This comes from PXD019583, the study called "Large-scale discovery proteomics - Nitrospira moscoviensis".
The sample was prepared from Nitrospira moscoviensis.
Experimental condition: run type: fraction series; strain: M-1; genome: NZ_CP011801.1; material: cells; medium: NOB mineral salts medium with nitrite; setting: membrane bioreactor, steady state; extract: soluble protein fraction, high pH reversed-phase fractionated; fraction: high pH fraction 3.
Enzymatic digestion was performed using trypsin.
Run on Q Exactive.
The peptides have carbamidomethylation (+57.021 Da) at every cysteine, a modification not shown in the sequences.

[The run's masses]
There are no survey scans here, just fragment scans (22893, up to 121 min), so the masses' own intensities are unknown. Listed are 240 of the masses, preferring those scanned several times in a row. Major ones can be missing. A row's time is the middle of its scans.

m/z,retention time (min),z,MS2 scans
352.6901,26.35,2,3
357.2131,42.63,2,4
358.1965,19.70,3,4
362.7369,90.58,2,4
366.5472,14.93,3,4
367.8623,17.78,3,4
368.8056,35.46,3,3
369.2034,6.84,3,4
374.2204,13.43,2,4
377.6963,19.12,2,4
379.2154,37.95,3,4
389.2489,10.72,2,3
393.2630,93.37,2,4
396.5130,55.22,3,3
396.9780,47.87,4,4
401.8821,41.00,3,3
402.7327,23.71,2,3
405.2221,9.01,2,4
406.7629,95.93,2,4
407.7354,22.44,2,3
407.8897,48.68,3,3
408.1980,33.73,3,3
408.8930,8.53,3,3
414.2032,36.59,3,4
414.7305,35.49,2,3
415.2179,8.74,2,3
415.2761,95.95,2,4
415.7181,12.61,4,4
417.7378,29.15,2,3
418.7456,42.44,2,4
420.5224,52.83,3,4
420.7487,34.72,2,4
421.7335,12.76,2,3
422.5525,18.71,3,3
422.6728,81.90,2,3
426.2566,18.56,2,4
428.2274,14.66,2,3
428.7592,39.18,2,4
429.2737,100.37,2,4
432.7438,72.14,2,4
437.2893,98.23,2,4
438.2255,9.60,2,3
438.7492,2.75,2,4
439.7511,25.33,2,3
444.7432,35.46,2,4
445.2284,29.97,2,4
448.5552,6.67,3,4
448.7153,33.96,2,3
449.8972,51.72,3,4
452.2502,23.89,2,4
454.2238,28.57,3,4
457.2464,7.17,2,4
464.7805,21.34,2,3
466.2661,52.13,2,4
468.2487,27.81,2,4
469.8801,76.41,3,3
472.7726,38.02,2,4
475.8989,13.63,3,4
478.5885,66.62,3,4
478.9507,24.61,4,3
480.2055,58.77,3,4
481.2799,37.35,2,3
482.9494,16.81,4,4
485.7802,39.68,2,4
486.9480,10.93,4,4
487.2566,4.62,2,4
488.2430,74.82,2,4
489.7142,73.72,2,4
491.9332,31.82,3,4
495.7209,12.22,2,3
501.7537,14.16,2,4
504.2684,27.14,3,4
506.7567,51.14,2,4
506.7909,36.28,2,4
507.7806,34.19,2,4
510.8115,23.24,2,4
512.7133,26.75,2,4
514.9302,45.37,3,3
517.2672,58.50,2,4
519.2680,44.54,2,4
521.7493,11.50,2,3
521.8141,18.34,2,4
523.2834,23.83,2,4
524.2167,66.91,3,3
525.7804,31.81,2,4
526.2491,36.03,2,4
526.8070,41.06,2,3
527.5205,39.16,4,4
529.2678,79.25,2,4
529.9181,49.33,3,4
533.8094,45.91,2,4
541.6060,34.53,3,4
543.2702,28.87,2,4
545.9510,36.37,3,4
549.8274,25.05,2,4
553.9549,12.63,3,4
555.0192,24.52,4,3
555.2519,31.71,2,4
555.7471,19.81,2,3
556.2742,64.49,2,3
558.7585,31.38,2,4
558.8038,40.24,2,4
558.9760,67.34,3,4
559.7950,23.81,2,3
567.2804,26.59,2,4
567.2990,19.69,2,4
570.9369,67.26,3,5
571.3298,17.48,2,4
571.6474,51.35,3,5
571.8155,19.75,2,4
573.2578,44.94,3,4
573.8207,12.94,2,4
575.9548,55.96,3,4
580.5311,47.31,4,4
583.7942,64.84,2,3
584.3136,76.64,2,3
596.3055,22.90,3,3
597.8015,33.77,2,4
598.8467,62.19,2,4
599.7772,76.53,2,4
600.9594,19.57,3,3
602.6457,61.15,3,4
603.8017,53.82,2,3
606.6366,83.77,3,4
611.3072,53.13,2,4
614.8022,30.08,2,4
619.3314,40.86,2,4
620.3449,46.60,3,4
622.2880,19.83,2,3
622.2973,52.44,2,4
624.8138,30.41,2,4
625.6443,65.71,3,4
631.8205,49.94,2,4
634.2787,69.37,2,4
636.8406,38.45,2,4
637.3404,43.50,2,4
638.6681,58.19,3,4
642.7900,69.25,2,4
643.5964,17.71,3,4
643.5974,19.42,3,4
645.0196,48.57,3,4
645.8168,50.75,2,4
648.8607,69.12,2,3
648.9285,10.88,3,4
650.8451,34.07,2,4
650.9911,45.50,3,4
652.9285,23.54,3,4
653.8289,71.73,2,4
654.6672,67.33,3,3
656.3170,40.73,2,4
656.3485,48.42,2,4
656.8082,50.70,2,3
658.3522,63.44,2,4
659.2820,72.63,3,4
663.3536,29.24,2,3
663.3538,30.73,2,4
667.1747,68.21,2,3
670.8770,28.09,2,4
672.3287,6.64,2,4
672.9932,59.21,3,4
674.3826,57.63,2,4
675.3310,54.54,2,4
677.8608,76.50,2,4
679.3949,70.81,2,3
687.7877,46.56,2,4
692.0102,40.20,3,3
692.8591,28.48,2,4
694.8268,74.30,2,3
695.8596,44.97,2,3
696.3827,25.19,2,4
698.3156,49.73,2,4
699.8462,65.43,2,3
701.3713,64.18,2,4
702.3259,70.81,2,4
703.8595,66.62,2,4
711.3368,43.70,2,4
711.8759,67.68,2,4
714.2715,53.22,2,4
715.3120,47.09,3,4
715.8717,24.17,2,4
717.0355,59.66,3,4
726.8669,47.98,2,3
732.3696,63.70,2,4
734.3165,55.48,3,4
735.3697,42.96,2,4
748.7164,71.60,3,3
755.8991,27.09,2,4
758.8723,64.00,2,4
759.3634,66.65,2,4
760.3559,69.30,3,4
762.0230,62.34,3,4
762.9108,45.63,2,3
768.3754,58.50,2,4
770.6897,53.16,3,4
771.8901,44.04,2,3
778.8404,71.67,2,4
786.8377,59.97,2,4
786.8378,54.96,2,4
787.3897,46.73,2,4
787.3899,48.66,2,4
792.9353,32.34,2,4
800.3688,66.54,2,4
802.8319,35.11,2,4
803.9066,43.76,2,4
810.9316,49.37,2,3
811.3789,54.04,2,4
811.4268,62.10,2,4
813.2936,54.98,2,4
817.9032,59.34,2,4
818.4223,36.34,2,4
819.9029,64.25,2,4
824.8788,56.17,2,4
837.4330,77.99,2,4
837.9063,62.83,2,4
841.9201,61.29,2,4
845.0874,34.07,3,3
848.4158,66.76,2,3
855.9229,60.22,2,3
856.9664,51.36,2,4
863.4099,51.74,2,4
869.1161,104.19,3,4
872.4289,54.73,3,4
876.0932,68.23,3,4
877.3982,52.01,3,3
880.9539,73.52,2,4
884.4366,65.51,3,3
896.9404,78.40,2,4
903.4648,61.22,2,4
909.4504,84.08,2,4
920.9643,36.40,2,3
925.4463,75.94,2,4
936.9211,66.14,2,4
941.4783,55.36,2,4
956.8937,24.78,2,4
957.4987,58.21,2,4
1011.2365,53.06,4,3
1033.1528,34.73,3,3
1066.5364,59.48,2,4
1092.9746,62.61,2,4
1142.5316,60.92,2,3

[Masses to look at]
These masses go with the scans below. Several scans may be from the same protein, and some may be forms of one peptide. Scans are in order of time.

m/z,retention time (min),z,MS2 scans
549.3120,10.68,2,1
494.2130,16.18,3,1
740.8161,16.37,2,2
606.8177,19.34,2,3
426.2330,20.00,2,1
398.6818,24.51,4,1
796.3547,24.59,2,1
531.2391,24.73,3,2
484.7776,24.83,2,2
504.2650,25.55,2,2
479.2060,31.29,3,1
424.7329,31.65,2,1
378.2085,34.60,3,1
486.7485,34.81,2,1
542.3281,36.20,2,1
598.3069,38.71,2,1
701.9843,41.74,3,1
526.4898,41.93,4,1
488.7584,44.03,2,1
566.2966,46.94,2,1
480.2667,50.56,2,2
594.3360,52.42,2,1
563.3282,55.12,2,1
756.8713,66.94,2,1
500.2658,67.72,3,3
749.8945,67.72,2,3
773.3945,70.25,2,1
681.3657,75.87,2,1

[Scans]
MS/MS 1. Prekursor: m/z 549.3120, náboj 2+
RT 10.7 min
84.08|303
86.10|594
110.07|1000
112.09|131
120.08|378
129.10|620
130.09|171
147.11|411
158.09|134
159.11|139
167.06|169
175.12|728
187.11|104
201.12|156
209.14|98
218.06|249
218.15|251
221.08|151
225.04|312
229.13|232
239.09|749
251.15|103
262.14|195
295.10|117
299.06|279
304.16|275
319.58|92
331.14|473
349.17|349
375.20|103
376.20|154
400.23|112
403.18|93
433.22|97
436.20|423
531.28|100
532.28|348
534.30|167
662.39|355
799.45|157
Likeliest peptide: unknown

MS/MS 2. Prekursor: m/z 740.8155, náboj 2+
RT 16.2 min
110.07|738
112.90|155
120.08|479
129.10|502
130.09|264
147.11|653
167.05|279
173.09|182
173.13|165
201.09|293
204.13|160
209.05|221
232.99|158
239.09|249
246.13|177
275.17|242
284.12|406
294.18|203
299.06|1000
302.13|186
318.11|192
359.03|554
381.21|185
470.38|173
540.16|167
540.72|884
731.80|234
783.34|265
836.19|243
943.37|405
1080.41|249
Likeliest peptide: EATVHCACGNSFK (0.99)
Protein: Large ribosomal subunit protein bL31 (rpmE, A0A0K2G8I7)
Fragment ions:
110.07  H immonium
120.08  F immonium
129.10  y1-H2O
130.09  y1-NH3
147.11  y1
173.09  a2
201.09  b2
284.12  b3-H2O
294.18  y2
302.13  b3
381.21  y3
540.72  y9^2
783.34  y7
943.37  y8

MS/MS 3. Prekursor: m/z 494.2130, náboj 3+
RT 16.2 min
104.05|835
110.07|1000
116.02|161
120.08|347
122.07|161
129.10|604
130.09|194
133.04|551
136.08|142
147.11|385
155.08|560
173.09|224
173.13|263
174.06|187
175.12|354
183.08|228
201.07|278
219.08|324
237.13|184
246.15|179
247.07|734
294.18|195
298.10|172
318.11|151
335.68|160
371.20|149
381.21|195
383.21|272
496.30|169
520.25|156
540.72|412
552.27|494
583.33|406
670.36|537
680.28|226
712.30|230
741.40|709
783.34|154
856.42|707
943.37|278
Same neutral mass as scan 2, in a different charge state and at about the same time. Shared peaks include scan 2's y1, y2, y3, y7, y8 and y9^2.
Likeliest peptide: EATVHCACGNSFK (0.99)
Protein: Large ribosomal subunit protein bL31 (rpmE, A0A0K2G8I7)
Fragment ions:
110.07  H immonium
120.08  F immonium
129.10  y1-H2O
130.09  y1-NH3
133.04  C(cam) immonium
147.11  y1
173.09  a2
183.08  b2-H2O
294.18  y2
381.21  y3
520.25  b5-H2O
540.72  y9^2
552.27  y5
680.28  b6-H2O
712.30  y6
783.34  y7
943.37  y8
Likely also present: MDASSLHAR, 2+, precursor 494.23. Ions: y1 175.12, y2 246.15, b2 247.07, b3 318.11, y3 383.21, y5 583.33, y6 670.36, y7 741.40, y8 856.42

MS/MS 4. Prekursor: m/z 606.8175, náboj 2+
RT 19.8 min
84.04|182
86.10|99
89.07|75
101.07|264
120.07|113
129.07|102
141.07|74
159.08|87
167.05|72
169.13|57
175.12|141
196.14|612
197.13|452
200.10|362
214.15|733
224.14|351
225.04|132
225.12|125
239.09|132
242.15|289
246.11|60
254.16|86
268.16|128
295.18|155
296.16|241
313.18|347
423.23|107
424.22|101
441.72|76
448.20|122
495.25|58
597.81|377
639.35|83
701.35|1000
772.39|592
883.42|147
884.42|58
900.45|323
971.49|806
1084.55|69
Likeliest peptide: QLAQAPRPSSGT (0.99)
Protein: Uncharacterized protein (NITMOv2_0486, A0A0K2G8L4)
Fragment ions:
84.04  Q-NH3 immonium
86.10  L/I immonium
101.07  a1
120.07  y1
159.08  y2-H2O
200.10  int(AQ)
214.15  a2
224.14  b2-H2O
225.12  b2-NH3
242.15  b2
246.11  y3-H2O
254.16  int(PR)
295.18  b3-H2O
296.16  b3-NH3
313.18  b3
423.23  b4-H2O
424.22  b4-NH3
441.72  y9-H2O^2
448.20  y5
495.25  b5-NH3
597.81  parent-H2O^2
701.35  y7
772.39  y8
883.42  y9-NH3
900.45  y9
971.49  y10

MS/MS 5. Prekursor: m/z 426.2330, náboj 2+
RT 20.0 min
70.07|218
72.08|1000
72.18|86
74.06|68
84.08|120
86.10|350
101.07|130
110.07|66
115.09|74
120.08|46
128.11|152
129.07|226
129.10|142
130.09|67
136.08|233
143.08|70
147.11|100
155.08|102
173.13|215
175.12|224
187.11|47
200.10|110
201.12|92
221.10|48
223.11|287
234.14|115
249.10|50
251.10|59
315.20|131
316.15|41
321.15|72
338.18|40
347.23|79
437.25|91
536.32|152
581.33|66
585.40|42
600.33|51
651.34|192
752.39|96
Likeliest peptide: AGAAAYLSK (0.95)
Protein: Putative Histidine kinase family (NITMOv2_2701, A0A0K2GER9)
Fragment ions:
84.08  K-NH3 immonium
86.10  L/I immonium
101.07  a2
129.07  b2
129.10  y1-H2O
130.09  y1-NH3
136.08  Y immonium
147.11  y1
200.10  b3
234.14  y2
347.23  y3
581.33  y5
Likely also present: VTDVVYR, 2+, precursor 426.23. Ions: y1 175.12, b2 201.12, b3 316.15, y2 338.18, y3 437.25, y4 536.32, y5 651.34, y6 752.39

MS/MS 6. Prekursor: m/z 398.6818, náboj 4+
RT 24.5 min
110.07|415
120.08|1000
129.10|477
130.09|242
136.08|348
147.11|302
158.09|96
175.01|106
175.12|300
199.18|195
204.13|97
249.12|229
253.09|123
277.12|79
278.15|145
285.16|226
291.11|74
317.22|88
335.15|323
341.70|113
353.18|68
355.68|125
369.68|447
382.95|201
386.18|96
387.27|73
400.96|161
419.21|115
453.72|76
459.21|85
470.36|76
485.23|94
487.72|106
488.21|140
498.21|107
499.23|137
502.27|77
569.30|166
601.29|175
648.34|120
Likeliest peptide: RSEDLHVCPYCR (0.99)
Protein: Uncharacterized protein (NITMOv2_0848, A0A0K2G8J3)
Fragment ions:
110.07  H immonium
136.08  Y immonium
158.09  y1-NH3
175.12  y1
335.15  y2
369.68  b6^2
419.21  b7^2
488.21  b4
498.21  y3
499.23  b8^2
601.29  b5

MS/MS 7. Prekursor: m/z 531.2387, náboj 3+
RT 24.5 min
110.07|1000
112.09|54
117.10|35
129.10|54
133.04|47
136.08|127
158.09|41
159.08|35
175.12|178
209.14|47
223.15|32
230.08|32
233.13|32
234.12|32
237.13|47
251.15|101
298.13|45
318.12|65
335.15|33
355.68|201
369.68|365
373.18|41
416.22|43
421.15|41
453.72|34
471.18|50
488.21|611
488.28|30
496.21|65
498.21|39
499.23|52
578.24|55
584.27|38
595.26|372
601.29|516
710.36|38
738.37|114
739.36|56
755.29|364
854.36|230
The same neutral mass as scan 6, in a different charge state and at about the same time. Shared peaks include that scan's b4, b5, b6^2, b8^2, y1, y2 and y3.
Likeliest peptide: RSEDLHVCPYCR (0.99)
Protein: Uncharacterized protein (NITMOv2_0848, A0A0K2G8J3)
Fragment ions:
110.07  H immonium
112.09  R-NH3 immonium
133.04  C(cam) immonium
136.08  Y immonium
158.09  y1-NH3
175.12  y1
209.14  int(HV-CO)
223.15  int(LH-CO)
237.13  int(HV)
251.15  int(LH)
298.13  y4^2
318.12  y2-NH3
335.15  y2
369.68  b6^2
373.18  b3
421.15  int(CPY)
471.18  b4-NH3
488.21  b4
496.21  y7^2
498.21  y3
499.23  b8^2
578.24  y4-NH3
584.27  b5-NH3
595.26  y4
601.29  b5
755.29  y5
854.36  y6

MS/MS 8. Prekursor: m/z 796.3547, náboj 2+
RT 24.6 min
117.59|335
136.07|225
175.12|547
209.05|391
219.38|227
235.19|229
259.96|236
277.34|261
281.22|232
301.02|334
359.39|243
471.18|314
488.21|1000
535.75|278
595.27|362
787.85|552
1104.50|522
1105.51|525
The same neutral mass as scan 7, at another charge and at about the same time. The peaks in common include scan 7's b4, y1 and y4.
Likeliest peptide: RSEDLHVCPYCR (0.90)
Protein: Uncharacterized protein (NITMOv2_0848, A0A0K2G8J3)
Fragment ions:
136.07  Y immonium
175.12  y1
471.18  b4-NH3
488.21  b4
595.27  y4
787.85  parent-NH3^2
1104.50  y8
1105.51  y8 iso1

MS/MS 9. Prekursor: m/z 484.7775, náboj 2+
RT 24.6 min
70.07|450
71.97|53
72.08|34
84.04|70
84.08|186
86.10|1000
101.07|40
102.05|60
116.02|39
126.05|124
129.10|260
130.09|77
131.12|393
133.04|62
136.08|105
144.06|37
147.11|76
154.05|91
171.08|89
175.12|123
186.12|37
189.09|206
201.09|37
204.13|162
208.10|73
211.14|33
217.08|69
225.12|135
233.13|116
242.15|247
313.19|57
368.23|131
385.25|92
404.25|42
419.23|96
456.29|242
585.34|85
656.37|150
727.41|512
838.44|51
Likeliest peptide: LQAAEAPLR (0.99)
Protein: Uncharacterized protein (NITMOv2_0848, A0A0K2G8J3)
Fragment ions:
70.07  P immonium
84.04  E-H2O immonium
86.10  L/I immonium
101.07  Q immonium
102.05  E immonium
175.12  y1
201.09  int(AE)
211.14  int(PL)
225.12  b2-NH3
242.15  b2
313.19  b3
368.23  y3-NH3
385.25  y3
419.23  y8-H2O^2
456.29  y4
585.34  y5
656.37  y6
727.41  y7
838.44  y8-NH3

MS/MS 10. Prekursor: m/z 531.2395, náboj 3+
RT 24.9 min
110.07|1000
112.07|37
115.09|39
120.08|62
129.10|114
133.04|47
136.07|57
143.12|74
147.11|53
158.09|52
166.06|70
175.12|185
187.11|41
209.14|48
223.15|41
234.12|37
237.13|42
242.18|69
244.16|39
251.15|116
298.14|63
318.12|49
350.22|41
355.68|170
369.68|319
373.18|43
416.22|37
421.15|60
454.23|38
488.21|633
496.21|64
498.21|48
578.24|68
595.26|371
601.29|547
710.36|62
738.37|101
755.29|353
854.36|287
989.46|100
The same neutral mass as scan 6, in a different charge state and at about the same time. The peaks in common include scan 6's b4, b5, b6^2, y1 and y3.
Likeliest peptide: RSEDLHVCPYCR (0.99)
Protein: Uncharacterized protein (NITMOv2_0848, A0A0K2G8J3)
Fragment ions:
110.07  H immonium
133.04  C(cam) immonium
136.07  Y immonium
158.09  y1-NH3
175.12  y1
209.14  int(HV-CO)
223.15  int(LH-CO)
237.13  int(HV)
251.15  int(LH)
298.14  y4^2
318.12  y2-NH3
350.22  int(LHV)
369.68  b6^2
373.18  b3
421.15  int(CPY)
488.21  b4
496.21  y7^2
498.21  y3
578.24  y4-NH3
595.26  y4
601.29  b5
755.29  y5
854.36  y6

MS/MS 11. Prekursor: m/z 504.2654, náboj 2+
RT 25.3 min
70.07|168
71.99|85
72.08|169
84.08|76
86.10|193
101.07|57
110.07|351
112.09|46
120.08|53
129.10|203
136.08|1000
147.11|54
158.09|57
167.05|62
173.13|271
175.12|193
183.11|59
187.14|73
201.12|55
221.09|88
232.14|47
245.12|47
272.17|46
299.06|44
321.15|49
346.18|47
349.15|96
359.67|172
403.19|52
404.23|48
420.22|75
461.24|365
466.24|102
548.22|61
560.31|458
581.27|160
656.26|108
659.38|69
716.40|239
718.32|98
Likeliest peptide: AGYGVVGAASR (0.99)
Protein: Putative Histidine kinase family (NITMOv2_2701, A0A0K2GER9)
Fragment ions:
72.08  V immonium
101.07  a2
112.09  R-NH3 immonium
136.08  Y immonium
158.09  y1-NH3
175.12  y1
221.09  int(GY)
245.12  y2-NH3
321.15  a4
349.15  b4
404.23  y4
461.24  y5
560.31  y6
659.38  y7
716.40  y8

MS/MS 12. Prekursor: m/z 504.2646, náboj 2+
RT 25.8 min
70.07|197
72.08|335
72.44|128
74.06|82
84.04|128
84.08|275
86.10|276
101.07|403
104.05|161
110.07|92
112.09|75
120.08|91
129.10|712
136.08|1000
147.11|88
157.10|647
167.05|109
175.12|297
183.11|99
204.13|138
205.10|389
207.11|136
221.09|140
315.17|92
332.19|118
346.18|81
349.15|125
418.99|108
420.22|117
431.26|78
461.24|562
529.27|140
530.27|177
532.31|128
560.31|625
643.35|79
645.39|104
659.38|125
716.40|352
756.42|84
The same precursor as scan 11 and at about the same time. Recurring here: that scan's b4, y1, y5, y6, y7 and y8.
Likeliest peptide: AGYGVVGAASR (0.99)
Protein: Putative Histidine kinase family (NITMOv2_2701, A0A0K2GER9)
Fragment ions:
72.08  V immonium
101.07  a2
112.09  R-NH3 immonium
129.10  int(GV-CO)
136.08  Y immonium
157.10  int(GV)
175.12  y1
221.09  int(GY)
349.15  b4
461.24  y5
529.27  b6-H2O
560.31  y6
659.38  y7
716.40  y8

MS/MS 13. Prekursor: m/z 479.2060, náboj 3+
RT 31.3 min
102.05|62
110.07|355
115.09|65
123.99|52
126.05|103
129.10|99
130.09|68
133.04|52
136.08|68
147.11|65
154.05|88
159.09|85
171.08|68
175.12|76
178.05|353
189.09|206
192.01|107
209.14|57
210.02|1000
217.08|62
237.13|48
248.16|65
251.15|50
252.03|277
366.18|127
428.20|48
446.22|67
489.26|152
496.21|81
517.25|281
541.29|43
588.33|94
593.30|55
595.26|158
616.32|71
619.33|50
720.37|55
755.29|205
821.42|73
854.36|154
Compared with scan 7, this peptide measures about 156.10 Da lighter. Recurring here: scan 7's y1, y4, y5, y6 and y7^2. Shifted by that mass: scan 7's b3 to 217.08 (b2 here).
Likeliest peptide: SEDLHVCPYCR (0.99)
Protein: Uncharacterized protein (NITMOv2_0848, A0A0K2G8J3)
Fragment ions:
102.05  E immonium
110.07  H immonium
133.04  C(cam) immonium
136.08  Y immonium
175.12  y1
189.09  a2
217.08  b2
366.18  int(DLH)
496.21  y7^2
595.26  y4
755.29  y5
854.36  y6
Likely also present: RGMTAVTTEELTK, 3+, precursor 479.58. Ions: y1 147.11, y2 248.16, b4 446.22, b5 517.25, b6 616.32, y5 619.33, y6 720.37, y7 821.42

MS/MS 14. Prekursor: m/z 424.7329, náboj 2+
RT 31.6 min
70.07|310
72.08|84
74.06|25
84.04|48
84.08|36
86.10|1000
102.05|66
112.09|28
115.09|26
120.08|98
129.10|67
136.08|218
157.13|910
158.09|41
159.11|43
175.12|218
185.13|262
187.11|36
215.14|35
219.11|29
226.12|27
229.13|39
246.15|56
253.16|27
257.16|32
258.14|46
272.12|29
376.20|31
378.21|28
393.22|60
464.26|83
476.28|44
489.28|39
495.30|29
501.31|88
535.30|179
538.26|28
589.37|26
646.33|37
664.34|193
Likeliest peptide: ALEAAFAR (0.99)
Protein: Uncharacterized protein (NITMOv2_0848, A0A0K2G8J3)
Fragment ions:
84.04  E-H2O immonium
86.10  L/I immonium
102.05  E immonium
112.09  R-NH3 immonium
120.08  F immonium
157.13  a2
158.09  y1-NH3
175.12  y1
185.13  b2
219.11  int(AF)
229.13  y2-NH3
246.15  y2
272.12  int(EAA)
376.20  y3-NH3
393.22  y3
464.26  y4
535.30  y5
646.33  y6-H2O
664.34  y6

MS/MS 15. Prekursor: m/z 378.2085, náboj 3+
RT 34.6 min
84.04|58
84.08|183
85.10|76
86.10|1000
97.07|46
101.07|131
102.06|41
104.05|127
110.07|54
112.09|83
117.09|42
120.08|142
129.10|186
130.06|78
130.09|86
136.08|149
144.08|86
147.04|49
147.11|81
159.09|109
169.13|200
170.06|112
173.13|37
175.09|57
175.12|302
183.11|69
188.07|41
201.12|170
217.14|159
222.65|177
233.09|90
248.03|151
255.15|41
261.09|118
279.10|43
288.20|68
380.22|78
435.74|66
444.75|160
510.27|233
Likeliest peptide: IMEVTDLRR (0.99)
Protein: Uncharacterized protein (NITMOv2_0848, A0A0K2G8J3)
Fragment ions:
84.04  E-H2O immonium
86.10  L/I immonium
102.06  E immonium
104.05  M immonium
112.09  R-NH3 immonium
173.13  int(VT-CO)
175.12  y1
183.11  int(VT-H2O)
201.12  int(VT)
217.14  a2
222.65  y3^2
233.09  int(ME-CO)
261.09  int(ME)
380.22  y6^2
435.74  y7-H2O^2
444.75  y7^2
510.27  y8^2

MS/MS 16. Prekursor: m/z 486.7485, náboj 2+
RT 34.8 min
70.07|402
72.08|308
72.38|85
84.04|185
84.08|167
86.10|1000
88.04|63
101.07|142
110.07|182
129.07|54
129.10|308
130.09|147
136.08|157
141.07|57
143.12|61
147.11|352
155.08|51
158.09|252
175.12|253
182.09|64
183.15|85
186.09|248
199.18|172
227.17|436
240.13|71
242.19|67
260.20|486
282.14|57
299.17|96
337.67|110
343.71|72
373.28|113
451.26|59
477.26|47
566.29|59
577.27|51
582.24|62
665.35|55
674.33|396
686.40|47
Likeliest peptide: NALPCLER (0.95)
Protein: Probable molybdenum cofactor guanylyltransferase (mobA, A0A0K2GGG3)
Fragment ions:
70.07  P immonium
84.04  E-H2O immonium
86.10  L/I immonium
158.09  a2
175.12  y1
186.09  b2
282.14  b3-NH3
299.17  b3
337.67  y5^2
577.27  y4
674.33  y5

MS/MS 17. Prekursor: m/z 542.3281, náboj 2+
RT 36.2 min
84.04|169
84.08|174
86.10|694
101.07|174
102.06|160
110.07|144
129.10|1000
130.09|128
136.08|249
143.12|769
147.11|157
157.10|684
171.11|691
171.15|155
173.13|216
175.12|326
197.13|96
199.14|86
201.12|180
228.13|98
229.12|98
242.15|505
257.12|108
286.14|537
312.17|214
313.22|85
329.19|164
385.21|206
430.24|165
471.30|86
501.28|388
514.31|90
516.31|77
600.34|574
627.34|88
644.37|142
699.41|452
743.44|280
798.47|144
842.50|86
Likeliest peptide: GLAVVQQQLK (0.99)
Protein: Uncharacterized protein (NITMOv2_0486, A0A0K2G8L4)
Fragment ions:
84.04  Q-NH3 immonium
84.08  K-NH3 immonium
86.10  L/I immonium
101.07  Q immonium
129.10  y1-H2O
130.09  y1-NH3
143.12  a2
147.11  y1
171.11  b2
242.15  b3
516.31  y4
627.34  y5-NH3
644.37  y5
743.44  y6

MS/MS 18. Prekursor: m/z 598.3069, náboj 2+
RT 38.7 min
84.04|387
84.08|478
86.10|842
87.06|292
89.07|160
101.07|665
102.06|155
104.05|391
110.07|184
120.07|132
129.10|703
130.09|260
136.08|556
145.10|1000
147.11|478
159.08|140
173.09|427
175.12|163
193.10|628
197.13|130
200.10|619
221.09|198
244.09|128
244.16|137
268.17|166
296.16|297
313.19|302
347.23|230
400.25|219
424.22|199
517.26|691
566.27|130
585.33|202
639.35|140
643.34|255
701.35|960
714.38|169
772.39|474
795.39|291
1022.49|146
Against scan 4, the neutral mass is about 17.02 Da lighter. Recurring here: scan 4's y1, y7 and y8. Moved by the same mass: scan 4's b3 to 296.16.
Likeliest peptide: [Gln->pyro-Glu]-QLAQAPRPSSGT (0.90)
Protein: Uncharacterized protein (NITMOv2_0486, A0A0K2G8L4)
Fragment ions:
84.04  a1
86.10  L/I immonium
101.07  Q immonium
102.06  y1-H2O
120.07  y1
159.08  y2-H2O
197.13  a2
268.17  a3
296.16  b3
313.19  int(LAQ)
424.22  b4
701.35  y7
772.39  y8

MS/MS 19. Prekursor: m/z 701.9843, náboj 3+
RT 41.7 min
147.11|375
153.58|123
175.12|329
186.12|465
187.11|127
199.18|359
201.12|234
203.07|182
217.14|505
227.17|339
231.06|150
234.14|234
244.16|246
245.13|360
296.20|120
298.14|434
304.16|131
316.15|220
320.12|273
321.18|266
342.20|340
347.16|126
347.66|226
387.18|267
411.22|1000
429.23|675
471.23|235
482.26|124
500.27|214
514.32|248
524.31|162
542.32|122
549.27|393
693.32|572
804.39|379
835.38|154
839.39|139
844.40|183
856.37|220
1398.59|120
Likeliest peptide: DDGKGFDVAAADHGPTPMSSK with an M+1 precursor (0.90)
Protein: Putative Histidine kinase family (NITMOv2_2701, A0A0K2GER9)
Fragment ions:
147.11  y1
203.07  a2
231.06  b2
234.14  y2
320.12  int(GFD)
321.18  y3
471.23  y9^2
549.27  y5
804.39  y8
835.38  y17-H2O^2
844.40  y17^2

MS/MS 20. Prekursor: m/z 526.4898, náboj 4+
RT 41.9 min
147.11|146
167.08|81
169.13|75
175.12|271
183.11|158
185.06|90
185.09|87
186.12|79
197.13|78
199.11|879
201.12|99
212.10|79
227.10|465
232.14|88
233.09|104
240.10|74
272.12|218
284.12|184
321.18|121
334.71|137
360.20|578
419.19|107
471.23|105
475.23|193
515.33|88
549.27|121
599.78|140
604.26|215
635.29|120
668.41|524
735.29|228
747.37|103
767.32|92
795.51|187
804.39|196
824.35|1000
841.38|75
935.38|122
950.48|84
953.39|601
Likeliest peptide: DDGKGFDVAAADHGPTPMSSK (0.90)
Protein: Putative Histidine kinase family (NITMOv2_2701, A0A0K2GER9)
Fragment ions:
147.11  y1
321.18  y3
471.23  y9^2
549.27  y5
599.78  y12^2
735.29  b7
747.37  y7
804.39  y8

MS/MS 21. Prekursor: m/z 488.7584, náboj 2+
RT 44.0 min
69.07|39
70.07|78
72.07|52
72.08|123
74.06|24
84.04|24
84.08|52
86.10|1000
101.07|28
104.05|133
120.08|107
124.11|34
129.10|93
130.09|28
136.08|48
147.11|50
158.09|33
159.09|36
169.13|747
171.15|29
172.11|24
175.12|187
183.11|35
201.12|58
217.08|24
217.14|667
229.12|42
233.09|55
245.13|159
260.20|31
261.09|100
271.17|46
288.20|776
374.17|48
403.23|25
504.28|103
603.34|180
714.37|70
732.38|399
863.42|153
Likeliest peptide: IMEVTDLR (0.99)
Protein: Uncharacterized protein (NITMOv2_0848, A0A0K2G8J3)
Fragment ions:
72.08  V immonium
74.06  T immonium
84.04  E-H2O immonium
86.10  L/I immonium
104.05  M immonium
158.09  y1-NH3
175.12  y1
183.11  int(VT-H2O)
201.12  int(VT)
217.08  int(TD)
217.14  a2
229.12  int(EV)
233.09  int(ME-CO)
245.13  b2
261.09  int(ME)
271.17  y2-NH3
288.20  y2
374.17  b3
403.23  y3
504.28  y4
603.34  y5
714.37  y6-H2O
732.38  y6
863.42  y7

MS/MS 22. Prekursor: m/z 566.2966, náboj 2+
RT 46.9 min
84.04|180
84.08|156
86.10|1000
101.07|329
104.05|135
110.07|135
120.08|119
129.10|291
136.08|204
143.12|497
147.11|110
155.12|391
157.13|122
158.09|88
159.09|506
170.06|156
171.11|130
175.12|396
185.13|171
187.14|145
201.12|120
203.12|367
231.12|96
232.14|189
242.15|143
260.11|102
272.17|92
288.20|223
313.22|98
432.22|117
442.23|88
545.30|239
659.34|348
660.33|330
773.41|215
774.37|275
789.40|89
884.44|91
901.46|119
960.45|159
Likeliest peptide: VMQIDLAEGR (0.90)
Protein: Probable endolytic peptidoglycan transglycosylase RlpA (rlpA, A0A0K2GDM7)
Fragment ions:
84.04  E-H2O immonium
86.10  L/I immonium
101.07  Q immonium
104.05  M immonium
158.09  y1-NH3
175.12  y1
203.12  a2
231.12  b2
232.14  y2
432.22  y4
442.23  y8-H2O^2
545.30  y5
660.33  y6
773.41  y7
884.44  y8-NH3
901.46  y8

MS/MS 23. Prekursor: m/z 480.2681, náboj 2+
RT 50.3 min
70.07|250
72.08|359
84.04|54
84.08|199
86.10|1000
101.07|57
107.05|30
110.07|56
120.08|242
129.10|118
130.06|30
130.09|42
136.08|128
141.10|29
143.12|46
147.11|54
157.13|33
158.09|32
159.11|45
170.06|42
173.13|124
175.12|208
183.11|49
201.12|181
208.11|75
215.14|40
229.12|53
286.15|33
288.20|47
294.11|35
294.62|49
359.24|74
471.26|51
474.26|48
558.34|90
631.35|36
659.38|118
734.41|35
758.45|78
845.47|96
Likeliest peptide: QPLFDAIR (0.99)
Protein: Putative RsbT co-antagonist protein rsbRA (NITMOv2_2687, A0A0K2GE18)
Fragment ions:
70.07  P immonium
84.04  Q-NH3 immonium
86.10  L/I immonium
101.07  a1
120.08  F immonium
158.09  y1-NH3
175.12  y1
208.11  b2-H2O
288.20  y2
359.24  y3
471.26  parent-H2O^2
474.26  y4
734.41  y6

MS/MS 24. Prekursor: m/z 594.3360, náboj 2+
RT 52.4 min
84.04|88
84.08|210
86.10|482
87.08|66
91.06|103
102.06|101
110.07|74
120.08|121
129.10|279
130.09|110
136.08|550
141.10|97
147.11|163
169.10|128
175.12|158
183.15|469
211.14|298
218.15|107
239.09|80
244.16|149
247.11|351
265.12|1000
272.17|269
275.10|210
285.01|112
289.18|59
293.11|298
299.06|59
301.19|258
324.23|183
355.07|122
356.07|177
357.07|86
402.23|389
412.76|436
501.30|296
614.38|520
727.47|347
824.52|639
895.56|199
Likeliest peptide: EYAPLLVTGPK (0.99)
Protein: Phosphopentomutase (NITMOv2_2483, A0A0K2GD63)
Fragment ions:
84.04  E-H2O immonium
84.08  K-NH3 immonium
86.10  L/I immonium
102.06  a1
129.10  y1-H2O
130.09  y1-NH3
136.08  Y immonium
141.10  int(AP-CO)
147.11  y1
169.10  int(AP)
183.15  int(PL-CO)
211.14  int(PL)
244.16  y2
265.12  a2
275.10  b2-H2O
293.11  b2
301.19  y3
324.23  int(PLL)
402.23  y4
412.76  y8^2
501.30  y5
614.38  y6
727.47  y7
824.52  y8
895.56  y9

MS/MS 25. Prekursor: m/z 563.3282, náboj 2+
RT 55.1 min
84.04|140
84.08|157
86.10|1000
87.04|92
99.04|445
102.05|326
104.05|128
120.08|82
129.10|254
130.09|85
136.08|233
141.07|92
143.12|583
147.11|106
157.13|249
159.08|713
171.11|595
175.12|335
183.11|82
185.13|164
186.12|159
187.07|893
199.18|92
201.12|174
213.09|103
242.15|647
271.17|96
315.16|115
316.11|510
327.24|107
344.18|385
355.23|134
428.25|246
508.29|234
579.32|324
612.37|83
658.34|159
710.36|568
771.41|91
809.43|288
Likeliest peptide: AVALIGKEPDL (0.99)
Protein: Cell shape determination protein CcmA (NITMOv2_4096, A0A0K2GHP5)
Fragment ions:
84.04  E-H2O immonium
84.08  K-NH3 immonium
86.10  L/I immonium
102.05  E immonium
143.12  a2
171.11  b2
242.15  b3
315.16  int(GKE)
327.24  a4
344.18  y3
355.23  b4
428.25  int(IGKE)
658.34  y6
Likely also present: DAEVMAGYLR, 2+, precursor 562.77. Ions: y1 175.12, b2 187.07, b3 316.11, y4 508.29, y5 579.32, y6 710.36, y7 809.43

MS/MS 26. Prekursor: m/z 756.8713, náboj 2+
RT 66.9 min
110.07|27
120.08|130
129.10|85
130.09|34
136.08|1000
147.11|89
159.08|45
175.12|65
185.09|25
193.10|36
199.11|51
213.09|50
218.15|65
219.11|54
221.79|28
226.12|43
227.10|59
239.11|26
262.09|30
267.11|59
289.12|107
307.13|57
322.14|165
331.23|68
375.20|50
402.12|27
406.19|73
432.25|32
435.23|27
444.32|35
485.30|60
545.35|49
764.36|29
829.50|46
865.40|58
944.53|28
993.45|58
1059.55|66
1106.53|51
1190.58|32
Likeliest peptide: TGYMDDGNITLLAK with an M+1 precursor (0.99)
Protein: Cell shape determination protein CcmA (NITMOv2_4096, A0A0K2GHP5)
Fragment ions:
129.10  y1-H2O
130.09  y1-NH3
136.08  Y immonium
147.11  y1
159.08  b2
218.15  y2
322.14  b3
331.23  y3
444.32  y4
545.35  y5
829.50  y8
944.53  y9
1059.55  y10
1190.58  y11

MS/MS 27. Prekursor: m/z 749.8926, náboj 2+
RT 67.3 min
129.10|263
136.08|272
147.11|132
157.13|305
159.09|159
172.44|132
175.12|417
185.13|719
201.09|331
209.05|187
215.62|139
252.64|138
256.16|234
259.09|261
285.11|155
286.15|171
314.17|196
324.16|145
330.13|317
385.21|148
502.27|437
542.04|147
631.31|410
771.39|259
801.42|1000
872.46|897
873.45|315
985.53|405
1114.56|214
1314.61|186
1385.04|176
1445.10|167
Likeliest peptide: ALAEELAGLEAQQR (0.99)
Protein: Uncharacterized protein (NITMOv2_0848, A0A0K2G8J3)
Fragment ions:
157.13  a2
175.12  y1
185.13  b2
201.09  int(AE)
256.16  b3
259.09  int(EE)
286.15  y2-NH3
314.17  int(LAE)
330.13  int(AEE)
385.21  b4
502.27  y4
631.31  y5
801.42  y7
872.46  y8
985.53  y9

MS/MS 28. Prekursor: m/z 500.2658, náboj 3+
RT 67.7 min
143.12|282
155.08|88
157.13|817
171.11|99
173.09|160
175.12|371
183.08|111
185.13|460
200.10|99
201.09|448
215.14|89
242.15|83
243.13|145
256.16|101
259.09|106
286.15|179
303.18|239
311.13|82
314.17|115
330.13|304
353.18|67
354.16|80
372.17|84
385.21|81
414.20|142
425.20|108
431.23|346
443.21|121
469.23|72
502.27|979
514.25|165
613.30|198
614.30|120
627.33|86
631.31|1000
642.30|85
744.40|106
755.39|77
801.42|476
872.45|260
Same neutral mass as scan 27, at another charge and at about the same time. Recurring here: that scan's b2, b3, b4, y1, y4, y5, y7 and y8.
Likeliest peptide: ALAEELAGLEAQQR (0.99)
Protein: Uncharacterized protein (NITMOv2_0848, A0A0K2G8J3)
Fragment ions:
143.12  int(GL-CO)
157.13  a2
171.11  int(GL)
173.09  int(AE-CO)
175.12  y1
183.08  int(AE-H2O)
185.13  b2
200.10  int(AQ)
201.09  int(AE)
215.14  int(EL-CO)
242.15  int(LAG)
243.13  int(EL)
256.16  b3
259.09  int(EE)
286.15  y2-NH3
303.18  y2
314.17  int(LAE)
330.13  int(AEE)
354.16  int(EEL-H2O)
372.17  int(EEL)
385.21  b4
414.20  y3-NH3
431.23  y3
443.21  int(LAEE)
502.27  y4
514.25  b5
613.30  y5-H2O
627.33  b6
631.31  y5
744.40  y6
755.39  b8
801.42  y7
872.45  y8

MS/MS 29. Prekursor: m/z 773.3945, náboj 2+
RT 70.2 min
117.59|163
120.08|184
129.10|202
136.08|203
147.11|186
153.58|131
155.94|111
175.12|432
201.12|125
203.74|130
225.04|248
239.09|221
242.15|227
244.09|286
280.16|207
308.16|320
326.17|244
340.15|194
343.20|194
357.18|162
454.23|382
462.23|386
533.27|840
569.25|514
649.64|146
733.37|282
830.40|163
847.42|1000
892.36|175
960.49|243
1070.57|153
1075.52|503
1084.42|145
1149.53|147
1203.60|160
Likeliest peptide: QTLQDLNTVAGTER (0.98)
Protein: Uncharacterized protein (NITMOv2_0486, A0A0K2G8L4)
Fragment ions:
175.12  y1
201.12  int(TV)
242.15  int(LQ)
244.09  int(QD)
326.17  b3-NH3
343.20  b3
357.18  int(LQD)
454.23  b4-NH3
462.23  y4
533.27  y5
569.25  b5-NH3
733.37  y7
830.40  y8-NH3
847.42  y8
960.49  y9
1075.52  y10
1203.60  y11

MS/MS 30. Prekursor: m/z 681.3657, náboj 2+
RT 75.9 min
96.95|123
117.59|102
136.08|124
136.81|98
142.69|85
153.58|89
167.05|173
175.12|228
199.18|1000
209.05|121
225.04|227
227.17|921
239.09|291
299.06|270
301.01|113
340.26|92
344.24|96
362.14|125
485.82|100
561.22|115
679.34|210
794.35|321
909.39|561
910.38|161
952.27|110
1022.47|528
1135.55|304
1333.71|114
Likeliest peptide: ILIIDDEEFVR (0.99)
Protein: Transcriptional regulatory protein ZraR (zraR, A0A0K2GBJ1)
Fragment ions:
175.12  y1
199.18  a2
227.17  b2
340.26  b3
679.34  y5
794.35  y6
909.39  y7
1022.47  y8
1135.55  y9

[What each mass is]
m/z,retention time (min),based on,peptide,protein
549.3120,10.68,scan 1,no label,-
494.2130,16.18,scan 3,EATVHCACGNSFK,rpmE
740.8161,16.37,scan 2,EATVHCACGNSFK,rpmE
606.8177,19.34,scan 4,QLAQAPRPSSGT,Uncharacterized protein (A0A0K2G8L4)
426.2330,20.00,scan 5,AGAAAYLSK,Putative Histidine kinase family (A0A0K2GER9)
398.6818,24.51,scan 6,RSEDLHVCPYCR,Uncharacterized protein (A0A0K2G8J3)
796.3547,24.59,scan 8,RSEDLHVCPYCR,Uncharacterized protein (A0A0K2G8J3)
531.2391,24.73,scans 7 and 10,RSEDLHVCPYCR,Uncharacterized protein (A0A0K2G8J3)
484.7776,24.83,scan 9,LQAAEAPLR,Uncharacterized protein (A0A0K2G8J3)
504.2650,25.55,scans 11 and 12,AGYGVVGAASR,Putative Histidine kinase family (A0A0K2GER9)
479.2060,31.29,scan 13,SEDLHVCPYCR,Uncharacterized protein (A0A0K2G8J3)
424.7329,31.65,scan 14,ALEAAFAR,Uncharacterized protein (A0A0K2G8J3)
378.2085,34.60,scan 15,IMEVTDLRR,Uncharacterized protein (A0A0K2G8J3)
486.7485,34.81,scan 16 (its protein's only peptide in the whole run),NALPCLER,mobA (rests on one peptide)
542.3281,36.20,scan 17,GLAVVQQQLK,Uncharacterized protein (A0A0K2G8L4)
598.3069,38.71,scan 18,[Gln->pyro-Glu]-QLAQAPRPSSGT,Uncharacterized protein (A0A0K2G8L4)
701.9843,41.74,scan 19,DDGKGFDVAAADHGPTPMSSK with an M+1 precursor,Putative Histidine kinase family (A0A0K2GER9)
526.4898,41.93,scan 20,DDGKGFDVAAADHGPTPMSSK,Putative Histidine kinase family (A0A0K2GER9)
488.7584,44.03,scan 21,IMEVTDLR,Uncharacterized protein (A0A0K2G8J3)
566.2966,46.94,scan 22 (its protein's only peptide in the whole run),VMQIDLAEGR,rlpA (rests on one peptide)
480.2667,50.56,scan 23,QPLFDAIR,Putative RsbT co-antagonist protein rsbRA (A0A0K2GE18)
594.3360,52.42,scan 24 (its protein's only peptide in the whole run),EYAPLLVTGPK,Phosphopentomutase (A0A0K2GD63) (rests on one peptide)
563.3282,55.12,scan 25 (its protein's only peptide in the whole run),AVALIGKEPDL,Cell shape determination protein CcmA (A0A0K2GHP5) (rests on one peptide)
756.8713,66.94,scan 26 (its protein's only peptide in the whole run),TGYMDDGNITLLAK with an M+1 precursor,Cell shape determination protein CcmA (A0A0K2GHP5) (rests on one peptide)
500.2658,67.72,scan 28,ALAEELAGLEAQQR,Uncharacterized protein (A0A0K2G8J3)
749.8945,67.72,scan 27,ALAEELAGLEAQQR,Uncharacterized protein (A0A0K2G8J3)
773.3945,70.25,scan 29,QTLQDLNTVAGTER,Uncharacterized protein (A0A0K2G8L4)
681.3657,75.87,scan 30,ILIIDDEEFVR,zraR

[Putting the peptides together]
- Scans 4, 17, 18 and 29: 3 peptides of Uncharacterized protein (NITMOv2_0486, A0A0K2G8L4). These scans cover residues 8-17, 25-38 and 96-107 of its 107 residues.
- Scans 5, 11, 12, 19 and 20: 3 peptides of Putative Histidine kinase family (NITMOv2_2701, A0A0K2GER9). These scans cover residues 26-36, 441-461 and 634-642 of its 685 residues.
- Scans 6, 7, 8, 9, 10, 13, 14, 15, 21, 27 and 28: 7 peptides of Uncharacterized protein (NITMOv2_0848, A0A0K2G8J3). These scans cover residues 18-26, 32-40, 134-141, 152-165 and 216-227 of its 257 residues.
- Scans 25 and 26: 2 peptides of Cell shape determination protein CcmA (NITMOv2_4096, A0A0K2GHP5). These scans cover residues 4-17 and 137-147 of its 147 residues.